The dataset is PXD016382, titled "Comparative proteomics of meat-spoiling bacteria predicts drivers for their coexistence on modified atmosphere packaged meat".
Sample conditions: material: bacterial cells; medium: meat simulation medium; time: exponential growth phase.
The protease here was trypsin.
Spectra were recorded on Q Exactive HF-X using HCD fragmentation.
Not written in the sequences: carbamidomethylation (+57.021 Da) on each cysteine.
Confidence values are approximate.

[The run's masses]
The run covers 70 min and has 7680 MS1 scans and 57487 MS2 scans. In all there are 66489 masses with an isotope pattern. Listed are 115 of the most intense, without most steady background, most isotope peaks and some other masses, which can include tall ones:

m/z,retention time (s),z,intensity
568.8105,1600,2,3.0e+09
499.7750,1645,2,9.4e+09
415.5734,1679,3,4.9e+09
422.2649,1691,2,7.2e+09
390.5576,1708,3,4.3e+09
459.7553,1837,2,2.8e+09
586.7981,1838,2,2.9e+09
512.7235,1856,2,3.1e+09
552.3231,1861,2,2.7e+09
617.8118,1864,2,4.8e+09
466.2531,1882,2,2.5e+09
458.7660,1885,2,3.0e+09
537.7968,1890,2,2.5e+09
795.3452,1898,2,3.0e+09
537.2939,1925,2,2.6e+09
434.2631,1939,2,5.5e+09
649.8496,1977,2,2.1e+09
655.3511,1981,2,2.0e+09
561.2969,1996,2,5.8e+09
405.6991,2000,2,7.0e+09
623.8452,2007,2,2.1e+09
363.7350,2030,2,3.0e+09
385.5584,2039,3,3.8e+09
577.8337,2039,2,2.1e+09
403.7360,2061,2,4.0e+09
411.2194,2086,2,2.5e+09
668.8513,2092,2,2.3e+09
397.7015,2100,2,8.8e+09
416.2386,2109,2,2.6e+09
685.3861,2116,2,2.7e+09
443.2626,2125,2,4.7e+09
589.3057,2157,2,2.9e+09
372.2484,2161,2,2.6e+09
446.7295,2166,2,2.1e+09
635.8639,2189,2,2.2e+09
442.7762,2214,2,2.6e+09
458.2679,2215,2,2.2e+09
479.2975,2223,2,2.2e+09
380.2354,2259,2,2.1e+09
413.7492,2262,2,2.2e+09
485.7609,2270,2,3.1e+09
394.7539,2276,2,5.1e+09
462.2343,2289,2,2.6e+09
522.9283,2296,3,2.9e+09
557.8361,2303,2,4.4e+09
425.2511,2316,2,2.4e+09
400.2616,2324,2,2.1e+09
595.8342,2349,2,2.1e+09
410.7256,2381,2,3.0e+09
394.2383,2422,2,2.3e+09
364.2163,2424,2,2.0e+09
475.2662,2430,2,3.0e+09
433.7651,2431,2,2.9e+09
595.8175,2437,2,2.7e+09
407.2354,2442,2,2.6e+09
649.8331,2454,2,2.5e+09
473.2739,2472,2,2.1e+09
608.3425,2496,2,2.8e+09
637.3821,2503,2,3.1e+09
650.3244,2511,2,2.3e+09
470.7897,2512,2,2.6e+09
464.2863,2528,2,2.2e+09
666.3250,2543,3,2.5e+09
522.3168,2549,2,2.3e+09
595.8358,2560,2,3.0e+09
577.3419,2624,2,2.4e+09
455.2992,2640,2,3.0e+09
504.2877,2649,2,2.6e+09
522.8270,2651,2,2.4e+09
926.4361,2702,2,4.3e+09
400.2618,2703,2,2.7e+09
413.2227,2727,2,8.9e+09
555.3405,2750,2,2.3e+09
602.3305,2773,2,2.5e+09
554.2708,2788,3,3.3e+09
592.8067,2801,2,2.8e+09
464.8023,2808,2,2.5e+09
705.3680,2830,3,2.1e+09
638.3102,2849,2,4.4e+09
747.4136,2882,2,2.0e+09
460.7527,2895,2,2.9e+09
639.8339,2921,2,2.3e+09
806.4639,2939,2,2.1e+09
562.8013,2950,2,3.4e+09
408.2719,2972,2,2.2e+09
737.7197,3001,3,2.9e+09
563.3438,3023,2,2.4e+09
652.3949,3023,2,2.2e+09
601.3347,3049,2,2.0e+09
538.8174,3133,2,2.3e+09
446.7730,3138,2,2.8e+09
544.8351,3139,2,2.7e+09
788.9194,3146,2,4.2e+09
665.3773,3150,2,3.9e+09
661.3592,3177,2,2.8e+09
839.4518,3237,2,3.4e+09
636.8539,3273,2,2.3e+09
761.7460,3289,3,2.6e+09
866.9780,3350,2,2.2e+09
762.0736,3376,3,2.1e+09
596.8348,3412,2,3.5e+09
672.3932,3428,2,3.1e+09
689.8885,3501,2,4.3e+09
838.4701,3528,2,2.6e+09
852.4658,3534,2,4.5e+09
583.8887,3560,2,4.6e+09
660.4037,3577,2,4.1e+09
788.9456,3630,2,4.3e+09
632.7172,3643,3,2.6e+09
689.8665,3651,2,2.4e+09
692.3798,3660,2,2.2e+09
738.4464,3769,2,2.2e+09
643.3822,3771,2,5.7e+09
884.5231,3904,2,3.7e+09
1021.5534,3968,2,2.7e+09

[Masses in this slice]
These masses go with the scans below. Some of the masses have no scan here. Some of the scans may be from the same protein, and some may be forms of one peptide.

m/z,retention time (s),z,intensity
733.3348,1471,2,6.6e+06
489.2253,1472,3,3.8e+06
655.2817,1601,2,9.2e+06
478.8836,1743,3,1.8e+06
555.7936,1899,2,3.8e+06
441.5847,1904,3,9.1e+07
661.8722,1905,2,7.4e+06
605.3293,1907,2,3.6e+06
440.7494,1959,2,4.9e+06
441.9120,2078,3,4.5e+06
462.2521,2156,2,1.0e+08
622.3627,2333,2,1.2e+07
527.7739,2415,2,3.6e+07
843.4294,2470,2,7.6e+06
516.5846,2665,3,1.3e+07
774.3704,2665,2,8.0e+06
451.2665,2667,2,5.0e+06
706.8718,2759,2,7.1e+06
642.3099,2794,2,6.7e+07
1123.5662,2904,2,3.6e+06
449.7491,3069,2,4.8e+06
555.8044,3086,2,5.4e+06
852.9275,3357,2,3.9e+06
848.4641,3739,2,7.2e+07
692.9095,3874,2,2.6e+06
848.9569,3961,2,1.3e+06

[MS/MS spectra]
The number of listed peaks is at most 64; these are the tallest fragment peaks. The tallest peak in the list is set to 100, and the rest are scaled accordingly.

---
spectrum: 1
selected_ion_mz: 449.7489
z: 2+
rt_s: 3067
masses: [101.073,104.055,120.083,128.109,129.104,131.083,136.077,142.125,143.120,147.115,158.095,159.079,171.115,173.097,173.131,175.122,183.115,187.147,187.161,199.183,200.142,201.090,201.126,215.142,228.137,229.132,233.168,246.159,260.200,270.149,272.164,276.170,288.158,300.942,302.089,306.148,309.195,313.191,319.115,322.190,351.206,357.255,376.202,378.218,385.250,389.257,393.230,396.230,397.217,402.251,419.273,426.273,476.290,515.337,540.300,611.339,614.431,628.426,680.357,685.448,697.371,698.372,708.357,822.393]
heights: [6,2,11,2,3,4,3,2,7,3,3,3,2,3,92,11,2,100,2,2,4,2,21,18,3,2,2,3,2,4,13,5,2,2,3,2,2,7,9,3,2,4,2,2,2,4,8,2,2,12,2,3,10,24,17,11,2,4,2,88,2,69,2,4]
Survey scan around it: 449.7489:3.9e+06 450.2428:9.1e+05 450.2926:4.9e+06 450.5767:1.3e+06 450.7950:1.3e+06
Fragment matches: 175.122 = y(1), 246.159 = y(2), 393.230 = y(3), 540.300 = y(4), 611.339 = y(5), 698.372 = y(6), 201.126 = b(2), 288.158 = b(3), 158.095 = y(1)-NH3, 229.132 = y(2)-NH3, 376.202 = y(3)-NH3, 680.357 = y(6)-H2O, 183.115 = b(2)-H2O, 270.149 = b(3)-H2O, 173.131 = a(2), 131.083 = int SA-CO, 159.079 = int SA, 306.148 = int SAF, 120.083 = F immonium
Suggested sequence: SLSAFFAR (confident, 99%)
From: phosphatidylserine decarboxylase (psd, A0A1D2LQ04)
Probably co-isolated: TIGIIGLGR, 2+, precursor 450.29. Ions: 215.142 = b(2), 272.164 = b(3), 385.250 = b(4), 402.251 = y(4), 515.337 = y(5), 628.426 = y(6), 685.448 = y(7)

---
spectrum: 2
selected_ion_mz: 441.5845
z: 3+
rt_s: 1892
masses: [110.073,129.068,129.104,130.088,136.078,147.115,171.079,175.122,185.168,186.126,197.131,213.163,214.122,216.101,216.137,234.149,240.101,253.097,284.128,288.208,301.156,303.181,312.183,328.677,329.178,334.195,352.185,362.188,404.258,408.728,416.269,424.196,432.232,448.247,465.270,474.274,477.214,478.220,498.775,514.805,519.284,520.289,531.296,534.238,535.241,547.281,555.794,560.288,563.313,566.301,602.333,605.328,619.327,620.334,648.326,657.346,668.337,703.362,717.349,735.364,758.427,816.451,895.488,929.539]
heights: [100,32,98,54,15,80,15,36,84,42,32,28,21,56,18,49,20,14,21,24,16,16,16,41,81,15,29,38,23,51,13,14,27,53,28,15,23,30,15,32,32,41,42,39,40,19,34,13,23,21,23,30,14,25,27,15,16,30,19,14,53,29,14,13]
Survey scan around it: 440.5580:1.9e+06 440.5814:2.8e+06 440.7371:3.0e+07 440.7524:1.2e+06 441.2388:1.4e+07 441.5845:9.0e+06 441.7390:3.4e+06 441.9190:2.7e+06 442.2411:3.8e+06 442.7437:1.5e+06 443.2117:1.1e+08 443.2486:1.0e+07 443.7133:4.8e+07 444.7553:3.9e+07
Fragment matches: 175.122 = y(1), 288.208 = y(2), 474.274 = y(4), 602.333 = y(5), 758.427 = y(7), 895.488 = y(8), 448.247 = y(8) 2+, 498.775 = y(9) 2+, 555.794 = y(10) 2+, 605.328 = y(11) 2+, 213.163 = b(2), 547.281 = y(10)-NH3 2+, 566.301 = b(11)-NH3 2+, 185.168 = a(2), 110.073 = H immonium
Suggested sequence: IVNTHGVQGELR (confident, 99%)
From: Ribosome maturation factor RimM (rimM, A0A1D2JXD1)

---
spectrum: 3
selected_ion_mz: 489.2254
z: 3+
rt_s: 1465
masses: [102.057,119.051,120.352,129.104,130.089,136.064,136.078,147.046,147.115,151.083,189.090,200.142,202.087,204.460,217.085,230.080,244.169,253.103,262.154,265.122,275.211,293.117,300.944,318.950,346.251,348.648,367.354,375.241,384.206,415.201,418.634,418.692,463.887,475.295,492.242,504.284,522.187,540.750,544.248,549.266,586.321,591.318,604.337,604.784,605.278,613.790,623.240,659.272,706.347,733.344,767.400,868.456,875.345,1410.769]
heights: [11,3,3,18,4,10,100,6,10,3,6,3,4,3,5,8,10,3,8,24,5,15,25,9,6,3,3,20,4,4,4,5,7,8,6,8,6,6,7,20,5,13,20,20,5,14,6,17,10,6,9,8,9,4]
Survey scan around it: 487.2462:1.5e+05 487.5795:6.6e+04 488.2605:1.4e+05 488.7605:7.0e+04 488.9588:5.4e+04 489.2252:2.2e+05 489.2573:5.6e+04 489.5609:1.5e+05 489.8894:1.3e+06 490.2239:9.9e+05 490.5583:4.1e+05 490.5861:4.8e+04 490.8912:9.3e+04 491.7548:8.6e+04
Fragment matches: 262.154 = y(2), 375.241 = y(3), 504.284 = y(4), 591.318 = y(5), 706.347 = y(6), 415.201 = b(3), 544.248 = b(4), 659.272 = b(5), 875.345 = b(7), 102.057 = E immonium
Suggested sequence: REEEDTDSEISR (confident, 99%)
From: Peptidoglycan-binding protein LysM (BTBSAS_110091, A0A1D2LUV8)

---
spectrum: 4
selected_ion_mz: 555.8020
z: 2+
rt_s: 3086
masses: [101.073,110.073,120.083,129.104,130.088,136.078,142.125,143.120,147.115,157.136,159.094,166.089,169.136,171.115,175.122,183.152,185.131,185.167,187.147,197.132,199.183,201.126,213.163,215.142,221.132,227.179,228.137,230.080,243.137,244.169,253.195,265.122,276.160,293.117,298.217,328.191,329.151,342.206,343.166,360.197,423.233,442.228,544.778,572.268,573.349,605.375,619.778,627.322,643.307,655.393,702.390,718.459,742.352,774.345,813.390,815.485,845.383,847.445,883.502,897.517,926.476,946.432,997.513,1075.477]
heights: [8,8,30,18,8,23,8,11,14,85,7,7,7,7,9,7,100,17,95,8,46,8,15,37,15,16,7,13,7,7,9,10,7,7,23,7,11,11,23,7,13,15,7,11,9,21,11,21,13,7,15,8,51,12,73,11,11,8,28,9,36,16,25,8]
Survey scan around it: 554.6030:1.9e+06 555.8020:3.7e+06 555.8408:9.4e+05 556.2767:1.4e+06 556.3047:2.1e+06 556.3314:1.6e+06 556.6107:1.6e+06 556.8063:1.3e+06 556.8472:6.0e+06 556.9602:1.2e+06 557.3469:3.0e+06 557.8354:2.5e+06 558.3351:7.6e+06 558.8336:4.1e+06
Fragment matches: 147.115 = y(1), 276.160 = y(2), 423.233 = y(3), 627.322 = y(5), 742.352 = y(6), 813.390 = y(7), 926.476 = y(8), 997.513 = y(9), 185.131 = b(2), 298.217 = b(3), 129.104 = y(1)-H2O, 130.088 = y(1)-NH3, 157.136 = a(2), 120.083 = F immonium
Suggested sequence: IAIAN[Deamidated]GFFEK (confident, 99%)
From: Cytochrome O ubiquinol oxidase (BTBSAS_260008, A0A1D2KYQ8)

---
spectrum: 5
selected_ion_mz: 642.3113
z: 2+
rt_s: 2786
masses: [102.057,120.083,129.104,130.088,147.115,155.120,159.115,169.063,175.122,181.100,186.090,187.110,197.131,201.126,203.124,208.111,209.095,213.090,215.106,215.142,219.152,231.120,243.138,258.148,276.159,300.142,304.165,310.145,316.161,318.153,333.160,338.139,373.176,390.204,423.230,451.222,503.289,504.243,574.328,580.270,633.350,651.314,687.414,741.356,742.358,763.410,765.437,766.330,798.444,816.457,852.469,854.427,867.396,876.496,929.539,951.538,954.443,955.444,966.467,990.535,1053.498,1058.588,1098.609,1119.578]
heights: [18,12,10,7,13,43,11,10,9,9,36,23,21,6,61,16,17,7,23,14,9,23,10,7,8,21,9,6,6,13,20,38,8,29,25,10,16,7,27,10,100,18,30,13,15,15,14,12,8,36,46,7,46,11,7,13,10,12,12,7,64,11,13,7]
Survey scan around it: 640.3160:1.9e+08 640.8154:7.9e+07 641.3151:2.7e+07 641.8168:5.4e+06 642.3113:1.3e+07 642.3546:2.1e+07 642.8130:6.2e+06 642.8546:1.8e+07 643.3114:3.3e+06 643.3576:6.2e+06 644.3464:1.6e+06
Fragment matches: 175.122 = y(1), 304.165 = y(2), 504.243 = y(4), 651.314 = y(5), 867.396 = y(7), 966.467 = y(8), 1053.498 = y(9), 231.120 = b(2), 318.153 = b(3), 300.142 = b(3)-H2O, 203.124 = a(2), 102.057 = E immonium, 120.083 = F immonium
Suggested sequence: VMSVTDFAEER (confident, 99%)
From: Ribosome maturation factor RimM (rimM, A0A1D2JXD1)
Probably co-isolated: QPEIELAINEK, 2+, precursor 642.36. Ions: 147.115 = y(1), 276.159 = y(2), 390.204 = y(3), 503.289 = y(4), 574.328 = y(5), 687.414 = y(6), 816.457 = y(7), 929.539 = y(8), 1058.588 = y(9)

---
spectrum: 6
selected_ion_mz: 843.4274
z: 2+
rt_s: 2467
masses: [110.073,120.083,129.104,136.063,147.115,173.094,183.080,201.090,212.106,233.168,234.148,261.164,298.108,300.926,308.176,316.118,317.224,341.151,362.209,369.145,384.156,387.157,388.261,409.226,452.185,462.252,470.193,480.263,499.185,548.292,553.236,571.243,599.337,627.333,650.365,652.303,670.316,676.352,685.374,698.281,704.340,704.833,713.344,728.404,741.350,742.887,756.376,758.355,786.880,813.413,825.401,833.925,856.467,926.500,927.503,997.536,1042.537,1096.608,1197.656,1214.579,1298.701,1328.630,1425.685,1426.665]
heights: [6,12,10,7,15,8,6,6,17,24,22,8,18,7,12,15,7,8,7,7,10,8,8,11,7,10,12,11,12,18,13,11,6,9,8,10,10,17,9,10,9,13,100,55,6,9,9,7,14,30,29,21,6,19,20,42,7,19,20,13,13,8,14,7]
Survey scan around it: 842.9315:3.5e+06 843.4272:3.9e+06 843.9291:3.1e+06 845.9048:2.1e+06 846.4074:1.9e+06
Fragment matches: 147.115 = y(1), 317.224 = y(3), 388.261 = y(4), 728.404 = y(7), 856.467 = y(8), 927.503 = y(9), 1042.537 = y(10), 1214.579 = y(12), 1328.630 = y(13), 1425.685 = y(14), 713.344 = y(14) 2+, 786.880 = y(15) 2+, 261.164 = b(2), 129.104 = y(1)-H2O, 704.340 = y(14)-H2O 2+, 704.833 = y(14)-NH3 2+, 233.168 = a(2), 341.151 = int PNE, 384.156 = int PNGD, 499.185 = int PNGDD, 120.083 = F immonium
Suggested sequence: IFPNGDDAQPNEAGLK (probable, 90%)
From: Glycoside hydrolase family 1 protein (CNY62_04770, A0A291C192)
Probably co-isolated: EADATTVALHQWQSK, 2+, precursor 842.92. Ions: 201.090 = b(2), 234.148 = y(2), 316.118 = b(3), 362.209 = y(3), 387.157 = b(4), 548.292 = y(4), 676.352 = y(5), 813.413 = y(6), 926.500 = y(7), 997.536 = y(8), 1096.608 = y(9), 1197.656 = y(10), 1298.701 = y(11)

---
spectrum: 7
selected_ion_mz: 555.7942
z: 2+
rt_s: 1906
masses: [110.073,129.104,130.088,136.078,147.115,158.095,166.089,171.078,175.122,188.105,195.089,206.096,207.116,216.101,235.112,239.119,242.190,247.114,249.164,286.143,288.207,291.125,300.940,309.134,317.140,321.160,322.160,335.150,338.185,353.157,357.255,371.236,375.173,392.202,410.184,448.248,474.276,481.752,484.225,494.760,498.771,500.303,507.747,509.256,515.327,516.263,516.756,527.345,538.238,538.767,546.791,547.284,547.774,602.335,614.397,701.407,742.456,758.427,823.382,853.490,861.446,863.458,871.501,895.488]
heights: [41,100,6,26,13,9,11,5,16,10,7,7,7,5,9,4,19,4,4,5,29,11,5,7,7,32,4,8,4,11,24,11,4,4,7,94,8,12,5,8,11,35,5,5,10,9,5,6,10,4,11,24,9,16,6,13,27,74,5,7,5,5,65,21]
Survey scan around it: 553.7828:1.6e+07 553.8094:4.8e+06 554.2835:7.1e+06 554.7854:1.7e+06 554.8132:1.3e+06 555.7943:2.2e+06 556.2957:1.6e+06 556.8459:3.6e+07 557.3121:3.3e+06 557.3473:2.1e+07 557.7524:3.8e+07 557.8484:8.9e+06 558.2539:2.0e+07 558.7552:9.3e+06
Compared with scan 2, the neutral mass is about 212.16 Da lighter. Shared peaks include that scan's y(1), y(2), y(4), y(5), y(7), y(8), y(8) 2+ and y(9) 2+.
Fragment matches: 175.122 = y(1), 288.207 = y(2), 474.276 = y(4), 602.335 = y(5), 701.407 = y(6), 758.427 = y(7), 895.488 = y(8), 448.248 = y(8) 2+, 498.771 = y(9) 2+, 216.101 = b(2), 410.184 = b(4), 509.256 = b(5), 823.382 = b(8), 158.095 = y(1)-NH3, 335.150 = b(3)-H2O, 188.105 = a(2), 546.791 = parent-H2O 2+, 547.284 = parent-NH3 2+, 110.073 = H immonium
Suggested sequence: NTHGVQGELR (confident, 99%)
From: Ribosome maturation factor RimM (rimM, A0A1D2JXD1)

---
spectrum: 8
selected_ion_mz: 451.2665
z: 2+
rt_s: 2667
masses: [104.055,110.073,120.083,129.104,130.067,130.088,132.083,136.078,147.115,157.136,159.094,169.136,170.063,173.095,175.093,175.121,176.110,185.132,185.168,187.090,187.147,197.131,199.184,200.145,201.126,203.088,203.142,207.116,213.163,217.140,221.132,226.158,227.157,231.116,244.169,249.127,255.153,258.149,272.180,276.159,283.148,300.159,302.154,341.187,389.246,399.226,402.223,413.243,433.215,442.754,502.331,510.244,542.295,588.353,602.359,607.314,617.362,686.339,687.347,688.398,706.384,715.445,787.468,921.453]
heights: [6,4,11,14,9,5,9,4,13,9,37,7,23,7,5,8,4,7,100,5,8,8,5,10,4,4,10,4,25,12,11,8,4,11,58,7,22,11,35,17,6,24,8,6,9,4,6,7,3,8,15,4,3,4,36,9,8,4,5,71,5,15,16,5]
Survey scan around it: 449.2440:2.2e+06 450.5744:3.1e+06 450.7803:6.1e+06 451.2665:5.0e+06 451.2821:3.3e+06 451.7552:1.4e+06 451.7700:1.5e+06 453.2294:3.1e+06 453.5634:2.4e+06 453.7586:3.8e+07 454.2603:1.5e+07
Fragment matches: 147.115 = y(1), 244.169 = y(2), 602.359 = y(6), 715.445 = y(7), 130.088 = y(1)-NH3, 272.180 = a(2), 442.754 = parent-NH3 2+, 399.226 = int TSIP, 159.094 = W immonium
Suggested sequence: WLGTSIPK (probable, 90%); or DAIGERIK (unlikely, 5%)
The fragments do not clearly separate these candidates.
From: Cytochrome O ubiquinol oxidase (BTBSAS_260008, A0A1D2KYQ8)

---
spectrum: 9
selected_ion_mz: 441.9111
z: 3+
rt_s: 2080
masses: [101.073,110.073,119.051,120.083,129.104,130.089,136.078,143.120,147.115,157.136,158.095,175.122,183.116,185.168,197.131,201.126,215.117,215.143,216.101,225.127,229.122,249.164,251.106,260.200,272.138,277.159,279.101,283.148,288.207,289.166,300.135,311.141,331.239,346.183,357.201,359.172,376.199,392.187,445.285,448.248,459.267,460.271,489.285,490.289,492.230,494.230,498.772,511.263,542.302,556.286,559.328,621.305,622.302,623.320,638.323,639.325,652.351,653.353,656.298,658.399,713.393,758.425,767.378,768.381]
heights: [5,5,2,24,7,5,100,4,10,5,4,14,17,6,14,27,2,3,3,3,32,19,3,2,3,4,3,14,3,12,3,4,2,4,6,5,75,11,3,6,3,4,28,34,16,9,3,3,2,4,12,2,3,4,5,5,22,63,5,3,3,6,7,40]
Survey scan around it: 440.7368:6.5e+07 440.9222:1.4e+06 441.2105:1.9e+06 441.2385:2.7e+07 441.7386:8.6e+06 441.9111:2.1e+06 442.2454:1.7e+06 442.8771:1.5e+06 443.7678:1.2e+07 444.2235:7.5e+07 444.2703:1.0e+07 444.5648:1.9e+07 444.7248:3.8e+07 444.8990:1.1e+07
Relative to scan 2, this peptide measures about 0.98 Da heavier. Recurring here: that scan's y(1), y(2), y(7), y(8) 2+ and y(9) 2+. Shifted by that mass, divided by the ion's charge: that scan's y(10) 2+ to 556.286.
Fragment matches: 175.122 = y(1), 288.207 = y(2), 758.425 = y(7), 448.248 = y(8) 2+, 498.772 = y(9) 2+, 556.286 = y(10) 2+, 623.320 = b(6), 158.095 = y(1)-NH3, 185.168 = a(2), 101.073 = Q immonium, 110.073 = H immonium
Suggested sequence: IVN[Deamidated]THGVQGELR (probable, 85%); or something else (unlikely, 15%)
From: Ribosome maturation factor RimM (rimM, A0A1D2JXD1)

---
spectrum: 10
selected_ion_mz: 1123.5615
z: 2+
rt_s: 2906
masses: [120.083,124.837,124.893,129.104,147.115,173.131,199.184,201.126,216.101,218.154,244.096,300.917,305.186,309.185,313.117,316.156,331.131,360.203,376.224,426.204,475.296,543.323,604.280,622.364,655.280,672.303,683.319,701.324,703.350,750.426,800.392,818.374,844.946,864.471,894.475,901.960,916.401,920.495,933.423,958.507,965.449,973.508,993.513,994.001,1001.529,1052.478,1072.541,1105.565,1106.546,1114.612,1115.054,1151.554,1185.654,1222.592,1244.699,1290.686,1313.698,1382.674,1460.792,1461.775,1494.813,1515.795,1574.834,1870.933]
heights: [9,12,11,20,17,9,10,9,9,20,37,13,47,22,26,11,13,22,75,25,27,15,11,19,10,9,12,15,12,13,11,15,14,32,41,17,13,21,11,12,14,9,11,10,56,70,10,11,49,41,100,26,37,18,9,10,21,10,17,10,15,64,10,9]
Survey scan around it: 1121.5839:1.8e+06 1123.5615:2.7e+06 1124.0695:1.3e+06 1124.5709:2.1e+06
Fragment matches: 147.115 = y(1), 218.154 = y(2), 305.186 = y(3), 376.224 = y(4), 475.296 = y(5), 622.364 = y(6), 750.426 = y(7), 864.471 = y(8), 1001.529 = y(9), 1114.612 = y(10), 1185.654 = y(11), 1313.698 = y(12), 1460.792 = y(13), 1574.834 = y(14), 844.946 = y(15) 2+, 901.960 = y(16) 2+, 958.507 = y(17) 2+, 244.096 = b(2), 331.131 = b(3), 672.303 = b(6), 933.423 = b(8), 1382.674 = b(12), 1870.933 = b(16), 129.104 = y(1)-H2O, 201.126 = y(2)-NH3, 993.513 = y(18)-NH3 2+, 313.117 = b(3)-H2O, 426.204 = b(4)-H2O, 655.280 = b(6)-NH3, 916.401 = b(8)-NH3, 683.319 = b(12)-NH3 2+, 216.101 = a(2), 1115.054 = parent-NH3 2+, 120.083 = F immonium
Suggested sequence: NESLNNNFQALHNQFVASAK (probable, 90%)
From: Glycoside hydrolase family 1 protein (CNY62_04770, A0A291C192)

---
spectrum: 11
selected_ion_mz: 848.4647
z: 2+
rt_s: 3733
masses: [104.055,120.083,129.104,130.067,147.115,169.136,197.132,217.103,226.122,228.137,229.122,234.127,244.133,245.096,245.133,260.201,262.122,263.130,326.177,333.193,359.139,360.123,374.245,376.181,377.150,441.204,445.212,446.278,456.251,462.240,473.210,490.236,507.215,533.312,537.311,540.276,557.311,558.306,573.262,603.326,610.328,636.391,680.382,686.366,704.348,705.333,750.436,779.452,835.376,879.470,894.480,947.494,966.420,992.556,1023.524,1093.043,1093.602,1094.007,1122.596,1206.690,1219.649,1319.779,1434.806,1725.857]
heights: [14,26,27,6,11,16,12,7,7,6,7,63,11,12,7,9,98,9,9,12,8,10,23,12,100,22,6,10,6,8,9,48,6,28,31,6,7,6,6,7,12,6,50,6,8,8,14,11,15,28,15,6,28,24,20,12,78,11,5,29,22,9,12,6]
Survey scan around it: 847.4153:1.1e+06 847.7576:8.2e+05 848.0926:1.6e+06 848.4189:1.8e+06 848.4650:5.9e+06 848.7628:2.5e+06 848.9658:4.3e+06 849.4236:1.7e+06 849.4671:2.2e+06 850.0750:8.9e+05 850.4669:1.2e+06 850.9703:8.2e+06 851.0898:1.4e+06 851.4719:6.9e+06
Fragment matches: 147.115 = y(1), 260.201 = y(2), 374.245 = y(3), 537.311 = y(4), 879.470 = y(7), 992.556 = y(8), 1093.602 = y(9), 1206.690 = y(10), 1319.779 = y(11), 1434.806 = y(12), 262.122 = b(2), 377.150 = b(3), 490.236 = b(4), 603.326 = b(5), 129.104 = y(1)-H2O, 245.096 = b(2)-NH3, 359.139 = b(3)-H2O, 360.123 = b(3)-NH3, 473.210 = b(4)-NH3, 686.366 = b(6)-H2O, 234.127 = a(2), 462.240 = a(4), 228.137 = int NL, 229.122 = int DL, 456.251 = int LENV, 120.083 = F immonium
Suggested sequence: NFDLITLENVYNLK (confident, 99%)
From: Ribosome maturation factor RimM (rimM, A0A1D2JXD1)

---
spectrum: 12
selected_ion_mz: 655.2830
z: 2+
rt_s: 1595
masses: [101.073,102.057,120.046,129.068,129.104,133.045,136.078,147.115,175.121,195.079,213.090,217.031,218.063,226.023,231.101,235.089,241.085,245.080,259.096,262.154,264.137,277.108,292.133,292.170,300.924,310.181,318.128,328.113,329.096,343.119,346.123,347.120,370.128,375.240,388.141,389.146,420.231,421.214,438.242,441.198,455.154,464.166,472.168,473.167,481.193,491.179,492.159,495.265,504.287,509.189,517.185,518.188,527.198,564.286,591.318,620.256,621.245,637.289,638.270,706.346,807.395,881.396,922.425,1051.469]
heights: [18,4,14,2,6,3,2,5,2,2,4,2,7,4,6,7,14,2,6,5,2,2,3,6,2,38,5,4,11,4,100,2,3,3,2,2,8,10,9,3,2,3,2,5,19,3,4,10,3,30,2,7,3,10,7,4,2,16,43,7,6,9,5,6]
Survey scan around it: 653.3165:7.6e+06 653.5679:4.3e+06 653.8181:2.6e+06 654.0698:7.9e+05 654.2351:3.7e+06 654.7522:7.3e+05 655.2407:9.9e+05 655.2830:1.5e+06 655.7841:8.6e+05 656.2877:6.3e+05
Relative to scan 3, the neutral mass is about 156.10 Da lighter. Recurring here: that scan's y(2), y(3), y(4), y(5) and y(6). Shifted by that mass: that scan's b(3) to 259.096 (b(2) here), b(4) to 388.141 (b(3) here).
Fragment matches: 175.121 = y(1), 262.154 = y(2), 375.240 = y(3), 504.287 = y(4), 591.318 = y(5), 706.346 = y(6), 807.395 = y(7), 922.425 = y(8), 1051.469 = y(9), 259.096 = b(2), 388.141 = b(3), 241.085 = b(2)-H2O, 370.128 = b(3)-H2O, 102.057 = a(1), 231.101 = a(2)
Suggested sequence: EEEDTDSEISR (probable, 90%)
From: Peptidoglycan-binding protein LysM (BTBSAS_110091, A0A1D2LUV8)

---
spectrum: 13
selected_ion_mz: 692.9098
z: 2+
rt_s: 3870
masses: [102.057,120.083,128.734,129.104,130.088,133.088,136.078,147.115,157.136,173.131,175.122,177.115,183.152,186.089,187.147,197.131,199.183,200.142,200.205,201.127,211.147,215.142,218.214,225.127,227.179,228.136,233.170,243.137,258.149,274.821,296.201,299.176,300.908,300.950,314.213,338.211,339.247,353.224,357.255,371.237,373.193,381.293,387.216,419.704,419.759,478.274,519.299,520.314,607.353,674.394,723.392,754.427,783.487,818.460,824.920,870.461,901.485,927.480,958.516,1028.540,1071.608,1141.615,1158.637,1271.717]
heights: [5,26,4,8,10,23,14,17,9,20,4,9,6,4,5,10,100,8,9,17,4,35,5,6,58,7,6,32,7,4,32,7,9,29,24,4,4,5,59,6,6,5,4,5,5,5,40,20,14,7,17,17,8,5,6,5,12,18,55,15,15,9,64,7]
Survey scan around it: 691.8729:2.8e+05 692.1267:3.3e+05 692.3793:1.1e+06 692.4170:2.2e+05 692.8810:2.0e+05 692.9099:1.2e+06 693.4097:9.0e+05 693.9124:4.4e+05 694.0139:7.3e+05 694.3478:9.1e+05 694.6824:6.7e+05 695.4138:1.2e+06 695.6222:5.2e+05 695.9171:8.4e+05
Fragment matches: 147.115 = y(1), 357.255 = y(3), 520.314 = y(4), 607.353 = y(5), 754.427 = y(6), 901.485 = y(7), 958.516 = y(8), 1071.608 = y(9), 1158.637 = y(10), 1271.717 = y(11), 227.179 = b(2), 314.213 = b(3), 129.104 = y(1)-H2O, 130.088 = y(1)-NH3, 1141.615 = y(10)-NH3, 296.201 = b(3)-H2O, 199.183 = a(2), 173.131 = int LS-CO, 183.152 = int PL-CO, 201.127 = int LS, 211.147 = int PL, 258.149 = int SLG, 120.083 = F immonium, 136.078 = Y immonium
Suggested sequence: ILSLGFFSYPLK (confident, 99%)
From: phosphatidylserine decarboxylase (psd, A0A1D2LQ04)
Probably co-isolated: ELLTGFGFPFQK, 2+, precursor 692.38. Ions: 243.137 = b(2), 519.299 = y(4), 723.392 = y(6), 870.461 = y(7), 927.480 = y(8), 1028.540 = y(9)

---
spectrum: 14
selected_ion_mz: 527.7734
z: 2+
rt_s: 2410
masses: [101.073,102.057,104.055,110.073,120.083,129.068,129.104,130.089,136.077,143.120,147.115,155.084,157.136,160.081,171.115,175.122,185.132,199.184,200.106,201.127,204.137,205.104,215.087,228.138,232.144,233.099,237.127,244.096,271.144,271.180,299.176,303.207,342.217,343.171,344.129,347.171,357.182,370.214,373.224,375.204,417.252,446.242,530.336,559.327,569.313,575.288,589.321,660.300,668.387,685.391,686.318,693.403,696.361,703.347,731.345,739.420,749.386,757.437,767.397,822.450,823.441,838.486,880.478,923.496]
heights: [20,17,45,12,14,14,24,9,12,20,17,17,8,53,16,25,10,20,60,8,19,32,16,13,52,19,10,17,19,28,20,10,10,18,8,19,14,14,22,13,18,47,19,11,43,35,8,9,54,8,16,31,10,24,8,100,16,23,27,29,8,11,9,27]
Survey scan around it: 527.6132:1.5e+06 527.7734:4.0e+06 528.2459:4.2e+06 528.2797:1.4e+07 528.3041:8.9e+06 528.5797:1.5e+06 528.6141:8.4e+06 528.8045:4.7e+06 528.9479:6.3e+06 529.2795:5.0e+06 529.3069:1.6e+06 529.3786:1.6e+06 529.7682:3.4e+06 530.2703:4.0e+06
Fragment matches: 147.115 = y(1), 204.137 = y(2), 303.207 = y(3), 417.252 = y(4), 530.336 = y(5), 693.403 = y(6), 822.450 = y(7), 923.496 = y(8), 233.099 = b(2), 129.104 = y(1)-H2O, 130.089 = y(1)-NH3, 215.087 = b(2)-H2O, 344.129 = b(3)-H2O, 205.104 = a(2), 271.144 = int NVG, 102.057 = E immonium, 104.055 = M immonium, 136.077 = Y immonium
Suggested sequence: MTEYLNVGK (confident, 99%)
From: Ribosome maturation factor RimM (rimM, A0A1D2JXD1)
Probably co-isolated: VMNHLTAIQEVDGR, 3+, precursor 528.28. Ions: 175.122 = y(1), 232.144 = y(2), 347.171 = y(3), 446.242 = y(4), 575.288 = y(5), 696.361 = b(6), 703.347 = y(6), 767.397 = b(7)

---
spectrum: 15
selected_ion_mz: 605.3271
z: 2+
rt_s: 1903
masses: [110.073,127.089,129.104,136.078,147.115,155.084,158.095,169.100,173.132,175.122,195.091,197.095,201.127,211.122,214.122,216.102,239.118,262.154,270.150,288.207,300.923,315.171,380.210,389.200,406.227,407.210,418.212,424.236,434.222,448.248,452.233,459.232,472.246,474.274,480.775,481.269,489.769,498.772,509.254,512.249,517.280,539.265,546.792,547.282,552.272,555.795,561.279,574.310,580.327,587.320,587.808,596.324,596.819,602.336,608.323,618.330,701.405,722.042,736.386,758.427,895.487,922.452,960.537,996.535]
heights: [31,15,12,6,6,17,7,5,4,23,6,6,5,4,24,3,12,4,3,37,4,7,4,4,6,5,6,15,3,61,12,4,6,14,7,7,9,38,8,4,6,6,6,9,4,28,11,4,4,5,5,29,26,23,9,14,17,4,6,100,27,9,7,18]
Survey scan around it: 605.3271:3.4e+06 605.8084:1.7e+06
Compared with scan 7, the neutral mass is about 99.07 Da heavier. The peaks in common include that scan's y(2), y(4), y(5), y(6), y(7), y(8), y(8) 2+ and y(9) 2+. Shifted by that mass: scan 7's b(2) to 315.171 (b(3) here), b(4) to 509.254 (b(5) here), b(5) to 608.323 (b(6) here), b(8) to 922.452 (b(9) here).
Fragment matches: 175.122 = y(1), 288.207 = y(2), 474.274 = y(4), 602.336 = y(5), 701.405 = y(6), 758.427 = y(7), 895.487 = y(8), 448.248 = y(8) 2+, 996.535 = y(9), 498.772 = y(9) 2+, 555.795 = y(10) 2+, 214.122 = b(2), 315.171 = b(3), 452.233 = b(4), 509.254 = b(5), 608.323 = b(6), 736.386 = b(7), 922.452 = b(9), 158.095 = y(1)-NH3, 489.769 = y(9)-H2O 2+, 546.792 = y(10)-H2O 2+, 547.282 = y(10)-NH3 2+, 197.095 = b(2)-NH3, 434.222 = b(4)-H2O, 424.236 = a(4), 580.327 = a(6), 596.324 = parent-H2O 2+, 596.819 = parent-NH3 2+, 195.091 = int HG, 211.122 = int TH-CO, 216.102 = int NT, 239.118 = int TH, 110.073 = H immonium
Suggested sequence: VNTHGVQGELR (confident, 99%)
From: Ribosome maturation factor RimM (rimM, A0A1D2JXD1)

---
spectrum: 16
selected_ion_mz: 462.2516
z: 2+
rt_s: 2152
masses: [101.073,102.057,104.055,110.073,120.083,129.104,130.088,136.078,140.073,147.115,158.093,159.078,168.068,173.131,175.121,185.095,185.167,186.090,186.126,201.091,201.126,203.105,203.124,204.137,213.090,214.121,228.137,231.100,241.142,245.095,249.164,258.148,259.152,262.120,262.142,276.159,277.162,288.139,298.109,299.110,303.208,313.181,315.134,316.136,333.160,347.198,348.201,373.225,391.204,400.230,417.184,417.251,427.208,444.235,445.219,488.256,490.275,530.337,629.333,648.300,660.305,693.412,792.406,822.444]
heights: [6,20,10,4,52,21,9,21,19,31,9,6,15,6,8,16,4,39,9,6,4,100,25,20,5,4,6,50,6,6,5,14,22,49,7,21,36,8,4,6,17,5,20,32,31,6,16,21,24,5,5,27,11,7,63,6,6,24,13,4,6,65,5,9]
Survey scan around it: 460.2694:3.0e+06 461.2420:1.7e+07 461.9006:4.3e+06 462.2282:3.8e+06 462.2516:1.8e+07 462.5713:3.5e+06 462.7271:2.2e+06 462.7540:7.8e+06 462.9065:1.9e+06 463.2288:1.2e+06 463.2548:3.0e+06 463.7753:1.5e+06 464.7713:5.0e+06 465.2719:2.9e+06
Against scan 14, the neutral mass is about 131.04 Da lighter. Recurring here: that scan's y(1), y(2), y(3), y(4), y(5) and y(7).
Fragment matches: 147.115 = y(1), 204.137 = y(2), 303.208 = y(3), 417.251 = y(4), 530.337 = y(5), 822.444 = y(7), 231.100 = b(2), 129.104 = y(1)-H2O, 130.088 = y(1)-NH3, 186.126 = y(2)-H2O, 400.230 = y(4)-NH3, 213.090 = b(2)-H2O, 203.105 = a(2), 391.204 = int YLN, 490.275 = int YLNV, 102.057 = E immonium, 136.078 = Y immonium
Suggested sequence: TEYLNVGK (confident, 99%)
From: Ribosome maturation factor RimM (rimM, A0A1D2JXD1)

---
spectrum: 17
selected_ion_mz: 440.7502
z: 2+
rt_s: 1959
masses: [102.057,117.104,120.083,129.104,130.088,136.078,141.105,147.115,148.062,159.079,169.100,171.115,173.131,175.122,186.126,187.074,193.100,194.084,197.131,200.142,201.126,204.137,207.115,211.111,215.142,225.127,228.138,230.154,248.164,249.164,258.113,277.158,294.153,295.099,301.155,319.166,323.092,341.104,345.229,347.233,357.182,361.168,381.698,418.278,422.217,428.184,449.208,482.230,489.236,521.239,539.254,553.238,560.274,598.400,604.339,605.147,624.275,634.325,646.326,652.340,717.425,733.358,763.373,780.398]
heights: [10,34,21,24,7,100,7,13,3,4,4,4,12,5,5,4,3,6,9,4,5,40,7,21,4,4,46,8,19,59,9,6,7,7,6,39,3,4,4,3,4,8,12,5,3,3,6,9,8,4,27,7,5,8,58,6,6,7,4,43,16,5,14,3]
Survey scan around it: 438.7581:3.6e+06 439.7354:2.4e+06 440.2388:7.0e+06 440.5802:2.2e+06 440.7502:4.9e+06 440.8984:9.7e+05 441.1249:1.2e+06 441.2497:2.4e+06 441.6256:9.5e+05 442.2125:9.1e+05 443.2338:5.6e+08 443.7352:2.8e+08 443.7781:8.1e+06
Fragment matches: nothing assigned
Suggested sequence: unknown

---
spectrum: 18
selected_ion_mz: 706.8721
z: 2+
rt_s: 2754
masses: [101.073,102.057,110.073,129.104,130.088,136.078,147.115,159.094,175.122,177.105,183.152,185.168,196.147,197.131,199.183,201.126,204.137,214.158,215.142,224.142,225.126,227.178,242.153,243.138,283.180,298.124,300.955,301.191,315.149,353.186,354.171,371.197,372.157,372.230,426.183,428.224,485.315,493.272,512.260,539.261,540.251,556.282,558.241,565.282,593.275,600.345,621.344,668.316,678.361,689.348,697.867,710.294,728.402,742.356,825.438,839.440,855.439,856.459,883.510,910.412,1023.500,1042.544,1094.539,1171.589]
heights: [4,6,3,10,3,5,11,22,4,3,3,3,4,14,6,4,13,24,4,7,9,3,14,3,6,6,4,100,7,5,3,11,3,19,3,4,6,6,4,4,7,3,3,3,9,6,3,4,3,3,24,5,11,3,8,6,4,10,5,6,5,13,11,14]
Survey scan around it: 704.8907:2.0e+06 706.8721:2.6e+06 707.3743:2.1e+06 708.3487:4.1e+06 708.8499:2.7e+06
Fragment matches: 147.115 = y(1), 204.137 = y(2), 301.191 = y(3), 372.230 = y(4), 485.315 = y(5), 600.345 = y(6), 728.402 = y(7), 856.459 = y(8), 1042.544 = y(9), 1171.589 = y(10), 242.153 = b(2), 371.197 = b(3), 129.104 = y(1)-H2O, 130.088 = y(1)-NH3, 283.180 = y(3)-H2O, 839.440 = y(8)-NH3, 224.142 = b(2)-H2O, 225.126 = b(2)-NH3, 353.186 = b(3)-H2O, 354.171 = b(3)-NH3, 540.251 = b(4)-NH3, 668.316 = b(5)-NH3, 910.412 = b(7)-H2O, 1023.500 = b(8)-H2O, 1094.539 = b(9)-H2O, 101.073 = a(1), 214.158 = a(2), 697.867 = parent-H2O 2+, 215.142 = int LE-CO, 243.138 = int LE, 315.149 = int WQ, 372.157 = int QQD, 558.241 = int WQQD, 102.057 = E immonium, 159.094 = W immonium
Suggested sequence: QLEWQQDLAPGK (confident, 99%)
From: phosphatidylserine decarboxylase (psd, A0A1D2LQ04)

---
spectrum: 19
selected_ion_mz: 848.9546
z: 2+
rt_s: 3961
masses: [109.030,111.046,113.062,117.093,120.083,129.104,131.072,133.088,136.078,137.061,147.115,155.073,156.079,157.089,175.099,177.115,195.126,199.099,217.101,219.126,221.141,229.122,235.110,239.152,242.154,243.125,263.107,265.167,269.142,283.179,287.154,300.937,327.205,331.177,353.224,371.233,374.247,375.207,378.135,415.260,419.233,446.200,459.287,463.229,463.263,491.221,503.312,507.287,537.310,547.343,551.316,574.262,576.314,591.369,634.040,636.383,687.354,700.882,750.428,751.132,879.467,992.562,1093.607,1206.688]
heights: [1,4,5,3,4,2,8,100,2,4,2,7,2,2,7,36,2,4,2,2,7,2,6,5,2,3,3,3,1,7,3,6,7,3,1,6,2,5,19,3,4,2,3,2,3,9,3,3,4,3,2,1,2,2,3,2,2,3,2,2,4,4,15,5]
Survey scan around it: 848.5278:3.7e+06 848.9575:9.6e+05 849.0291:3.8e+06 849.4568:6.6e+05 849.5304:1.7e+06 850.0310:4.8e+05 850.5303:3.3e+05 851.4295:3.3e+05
Relative to scan 11, this peptide measures about 0.98 Da heavier. The peaks in common include scan 11's y(1), y(3), y(4), y(7), y(8), y(9) and y(10). Shifted by that mass: scan 11's b(2) to 263.107, b(3) to 378.135, b(4) to 491.221.
Fragment matches: 147.115 = y(1), 374.247 = y(3), 537.310 = y(4), 636.383 = y(5), 750.428 = y(6), 879.467 = y(7), 992.562 = y(8), 1093.607 = y(9), 1206.688 = y(10), 263.107 = b(2), 378.135 = b(3), 491.221 = b(4), 129.104 = y(1)-H2O, 235.110 = a(2), 463.229 = a(4), 120.083 = F immonium, 136.078 = Y immonium
Suggested sequence: N[Deamidated]FDLITLENVYNLK (confident, 99%)
From: Ribosome maturation factor RimM (rimM, A0A1D2JXD1)

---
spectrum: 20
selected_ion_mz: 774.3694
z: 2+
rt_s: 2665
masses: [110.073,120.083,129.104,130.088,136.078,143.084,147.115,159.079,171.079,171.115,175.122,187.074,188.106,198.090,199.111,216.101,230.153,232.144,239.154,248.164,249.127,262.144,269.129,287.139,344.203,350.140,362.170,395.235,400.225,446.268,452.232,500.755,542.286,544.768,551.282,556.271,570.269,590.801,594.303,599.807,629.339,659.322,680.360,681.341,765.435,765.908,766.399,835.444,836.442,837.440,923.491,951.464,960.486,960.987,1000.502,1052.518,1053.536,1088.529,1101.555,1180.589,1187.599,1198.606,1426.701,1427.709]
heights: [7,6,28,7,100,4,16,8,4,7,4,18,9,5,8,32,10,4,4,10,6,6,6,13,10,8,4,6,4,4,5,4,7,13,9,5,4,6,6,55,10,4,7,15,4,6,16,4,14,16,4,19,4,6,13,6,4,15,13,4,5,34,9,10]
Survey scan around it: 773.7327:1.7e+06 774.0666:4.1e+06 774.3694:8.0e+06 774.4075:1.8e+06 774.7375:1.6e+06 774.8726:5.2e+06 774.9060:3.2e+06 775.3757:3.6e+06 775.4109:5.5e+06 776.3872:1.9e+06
Fragment matches: 147.115 = y(1), 248.164 = y(2), 395.235 = y(3), 629.339 = y(5), 766.399 = y(6), 837.440 = y(7), 1000.502 = y(8), 500.755 = y(8) 2+, 1101.555 = y(9), 551.282 = y(9) 2+, 1198.606 = y(10), 599.807 = y(10) 2+, 681.341 = y(11) 2+, 187.074 = b(2), 350.140 = b(3), 129.104 = y(1)-H2O, 130.088 = y(1)-NH3, 230.153 = y(2)-H2O, 1180.589 = y(10)-H2O, 590.801 = y(10)-H2O 2+, 159.079 = a(2), 171.115 = int PT-CO, 199.111 = int PT, 249.127 = int FT, 110.073 = H immonium, 120.083 = F immonium, 136.078 = Y immonium
Suggested sequence: GEYPTYAHSFFTK (probable, 90%)
From: Glycoside hydrolase family 1 protein (CNY62_04770, A0A291C192)
Probably co-isolated: NTALYTTKPNYESGVAYAIDK, 3+, precursor 773.74. Ions: 216.101 = b(2), 262.144 = y(2), 287.139 = b(3), 400.225 = b(4), 446.268 = y(4), 923.491 = y(9), 1426.701 = y(13)

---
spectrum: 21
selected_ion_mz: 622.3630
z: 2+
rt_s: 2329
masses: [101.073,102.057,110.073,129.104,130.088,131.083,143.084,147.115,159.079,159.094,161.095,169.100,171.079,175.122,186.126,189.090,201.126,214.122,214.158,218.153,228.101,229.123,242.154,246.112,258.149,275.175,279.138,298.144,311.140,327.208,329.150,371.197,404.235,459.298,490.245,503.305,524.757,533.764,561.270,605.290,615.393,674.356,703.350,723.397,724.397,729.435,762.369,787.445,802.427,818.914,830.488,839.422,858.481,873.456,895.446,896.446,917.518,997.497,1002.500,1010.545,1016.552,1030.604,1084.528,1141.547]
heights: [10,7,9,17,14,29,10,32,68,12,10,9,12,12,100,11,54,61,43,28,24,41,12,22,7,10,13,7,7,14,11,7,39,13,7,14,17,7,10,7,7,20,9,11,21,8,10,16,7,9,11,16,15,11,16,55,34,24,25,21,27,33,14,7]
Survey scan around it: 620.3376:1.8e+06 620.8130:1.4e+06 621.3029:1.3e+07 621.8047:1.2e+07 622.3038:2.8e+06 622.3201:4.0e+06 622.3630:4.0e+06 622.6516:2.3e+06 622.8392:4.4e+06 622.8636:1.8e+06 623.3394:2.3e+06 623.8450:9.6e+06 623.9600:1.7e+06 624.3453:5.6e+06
Fragment matches: 147.115 = y(1), 275.175 = y(2), 459.298 = y(4), 615.393 = y(6), 729.435 = y(7), 830.488 = y(8), 917.518 = y(9), 1030.604 = y(10), 214.122 = b(2), 327.208 = b(3), 129.104 = y(1)-H2O, 130.088 = y(1)-NH3, 258.149 = y(2)-NH3, 186.126 = a(2), 101.073 = Q immonium
Suggested sequence: NVISTNGVAIQK (confident, 99%)
From: Glycoside hydrolase family 1 protein (CNY62_04770, A0A291C192)
Probably co-isolated: TGSTGDGYVWAK, 2+, precursor 621.30. Ions: 159.079 = b(2), 218.153 = y(2), 246.112 = b(3), 404.235 = y(3), 503.305 = y(4), 723.397 = y(6), 895.446 = y(8)

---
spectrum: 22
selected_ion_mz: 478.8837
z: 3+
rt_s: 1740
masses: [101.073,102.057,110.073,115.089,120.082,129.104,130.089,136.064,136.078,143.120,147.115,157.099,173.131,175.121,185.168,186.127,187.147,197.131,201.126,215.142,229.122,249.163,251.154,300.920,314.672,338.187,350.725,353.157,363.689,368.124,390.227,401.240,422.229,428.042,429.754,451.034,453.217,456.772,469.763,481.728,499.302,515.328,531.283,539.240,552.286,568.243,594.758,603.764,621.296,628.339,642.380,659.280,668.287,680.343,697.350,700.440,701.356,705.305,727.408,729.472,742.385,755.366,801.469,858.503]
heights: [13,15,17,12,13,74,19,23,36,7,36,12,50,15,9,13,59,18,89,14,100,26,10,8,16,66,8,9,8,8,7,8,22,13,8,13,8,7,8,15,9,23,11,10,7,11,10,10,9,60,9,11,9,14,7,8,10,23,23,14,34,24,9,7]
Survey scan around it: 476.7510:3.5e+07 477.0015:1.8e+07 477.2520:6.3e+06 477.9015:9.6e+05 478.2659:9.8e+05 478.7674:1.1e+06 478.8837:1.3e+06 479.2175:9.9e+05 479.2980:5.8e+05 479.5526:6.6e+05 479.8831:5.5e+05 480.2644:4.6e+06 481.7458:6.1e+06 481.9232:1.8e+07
Fragment matches: 175.121 = y(1), 338.187 = y(2), 453.217 = y(3), 568.243 = y(4), 705.305 = y(5), 353.157 = y(5) 2+, 481.728 = y(8) 2+, 539.240 = y(9) 2+, 603.764 = y(10) 2+, 668.287 = y(11) 2+, 229.122 = b(2), 594.758 = y(10)-H2O 2+, 659.280 = y(11)-H2O 2+, 201.126 = a(2), 368.124 = int HDD, 102.057 = E immonium, 110.073 = H immonium, 136.078 = Y immonium
Suggested sequence: VEEDGSIHDDYR (confident, 99%)
From: Glycoside hydrolase family 1 protein (CNY62_04770, A0A291C192)

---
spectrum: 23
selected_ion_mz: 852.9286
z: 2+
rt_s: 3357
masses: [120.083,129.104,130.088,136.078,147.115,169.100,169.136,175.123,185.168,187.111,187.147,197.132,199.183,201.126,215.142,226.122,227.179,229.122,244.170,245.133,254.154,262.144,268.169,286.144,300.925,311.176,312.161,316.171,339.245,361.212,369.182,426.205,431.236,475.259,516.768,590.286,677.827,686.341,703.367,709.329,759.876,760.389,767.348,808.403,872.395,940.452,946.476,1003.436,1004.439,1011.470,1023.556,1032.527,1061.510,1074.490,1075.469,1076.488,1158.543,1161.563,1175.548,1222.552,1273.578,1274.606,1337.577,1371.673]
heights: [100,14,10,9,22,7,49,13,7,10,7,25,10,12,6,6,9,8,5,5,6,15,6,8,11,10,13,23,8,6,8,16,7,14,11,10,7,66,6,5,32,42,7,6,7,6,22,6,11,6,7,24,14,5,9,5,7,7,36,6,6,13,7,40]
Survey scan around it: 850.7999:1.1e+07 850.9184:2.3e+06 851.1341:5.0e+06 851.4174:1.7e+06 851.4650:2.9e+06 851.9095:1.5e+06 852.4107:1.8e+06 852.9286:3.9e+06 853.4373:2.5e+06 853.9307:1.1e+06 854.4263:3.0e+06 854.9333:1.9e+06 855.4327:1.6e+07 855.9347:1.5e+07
Fragment matches: 147.115 = y(1), 262.144 = y(2), 361.212 = y(3), 475.259 = y(4), 590.286 = y(5), 703.367 = y(6), 760.389 = y(7), 946.476 = y(8), 1061.510 = y(9), 1175.548 = y(10), 1371.673 = y(12), 686.341 = y(12) 2+, 759.876 = y(13) 2+, 187.111 = b(2), 431.236 = b(4), 129.104 = y(1)-H2O, 130.088 = y(1)-NH3, 677.827 = y(12)-NH3 2+, 169.100 = b(2)-H2O, 316.171 = b(3)-H2O, 169.136 = int PV-CO, 197.132 = int PV, 201.126 = int LD-CO, 229.122 = int LD, 245.133 = int FP, 286.144 = int GLD, 311.176 = int PVN, 426.205 = int PVND, 120.083 = F immonium
Suggested sequence: VSFPVNDWGLDNVDK (confident, 99%)
From: phosphatidylserine decarboxylase (psd, A0A1D2LQ04)

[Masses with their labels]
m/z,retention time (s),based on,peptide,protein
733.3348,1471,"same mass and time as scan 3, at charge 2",REEEDTDSEISR,Peptidoglycan-binding protein LysM (A0A1D2LUV8)
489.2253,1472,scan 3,REEEDTDSEISR,Peptidoglycan-binding protein LysM (A0A1D2LUV8)
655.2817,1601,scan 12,EEEDTDSEISR,Peptidoglycan-binding protein LysM (A0A1D2LUV8)
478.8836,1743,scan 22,VEEDGSIHDDYR,Glycoside hydrolase family 1 protein (A0A291C192)
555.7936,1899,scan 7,NTHGVQGELR,rimM
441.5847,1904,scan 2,IVNTHGVQGELR,rimM
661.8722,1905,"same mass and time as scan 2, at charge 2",IVNTHGVQGELR,rimM
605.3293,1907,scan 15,VNTHGVQGELR,rimM
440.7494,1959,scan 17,unlabelled,-
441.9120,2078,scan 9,IVN[Deamidated]THGVQGELR,rimM
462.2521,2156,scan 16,TEYLNVGK,rimM
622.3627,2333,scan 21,NVISTNGVAIQK,Glycoside hydrolase family 1 protein (A0A291C192)
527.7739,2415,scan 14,MTEYLNVGK,rimM
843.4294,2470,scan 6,IFPNGDDAQPNEAGLK,Glycoside hydrolase family 1 protein (A0A291C192)
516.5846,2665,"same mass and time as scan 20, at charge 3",GEYPTYAHSFFTK,Glycoside hydrolase family 1 protein (A0A291C192)
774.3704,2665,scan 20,GEYPTYAHSFFTK,Glycoside hydrolase family 1 protein (A0A291C192)
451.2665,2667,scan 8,WLGTSIPK,Cytochrome O ubiquinol oxidase (A0A1D2KYQ8)
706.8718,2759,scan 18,QLEWQQDLAPGK,psd
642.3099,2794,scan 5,VMSVTDFAEER,rimM
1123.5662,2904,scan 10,NESLNNNFQALHNQFVASAK,Glycoside hydrolase family 1 protein (A0A291C192)
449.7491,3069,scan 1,SLSAFFAR,psd
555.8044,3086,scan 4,IAIAN[Deamidated]GFFEK,Cytochrome O ubiquinol oxidase (A0A1D2KYQ8)
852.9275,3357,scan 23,VSFPVNDWGLDNVDK,psd
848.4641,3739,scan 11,NFDLITLENVYNLK,rimM
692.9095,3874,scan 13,ILSLGFFSYPLK,psd
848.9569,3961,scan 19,N[Deamidated]FDLITLENVYNLK,rimM

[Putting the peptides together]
- Scans 1, 13, 18 and 23: 4 peptides of phosphatidylserine decarboxylase (psd, A0A1D2LQ04). These scans cover residues 12-23, 58-65, 156-170 and 231-242 of its 254 residues.
- Scans 2, 5, 7, 9, 11, 14, 15, 16 and 19: 7 peptides of Ribosome maturation factor RimM (rimM, A0A1D2JXD1). These scans cover residues 1-32 and 62-75 of its 172 residues.
- Scans 3 and 12: 2 peptides of Peptidoglycan-binding protein LysM (BTBSAS_110091, A0A1D2LUV8). These scans cover residues 11-22 of its 234 residues.
- Scans 4 and 8: 2 peptides of Cytochrome O ubiquinol oxidase (BTBSAS_260008, A0A1D2KYQ8). These scans cover residues 93-100 and 113-122 of its 215 residues.
- Scans 6, 10, 20, 21 and 22: 5 peptides of Glycoside hydrolase family 1 protein (CNY62_04770, A0A291C192). These scans cover residues 99-114, 198-217, 271-283, 381-392 and 465-476 of its 476 residues.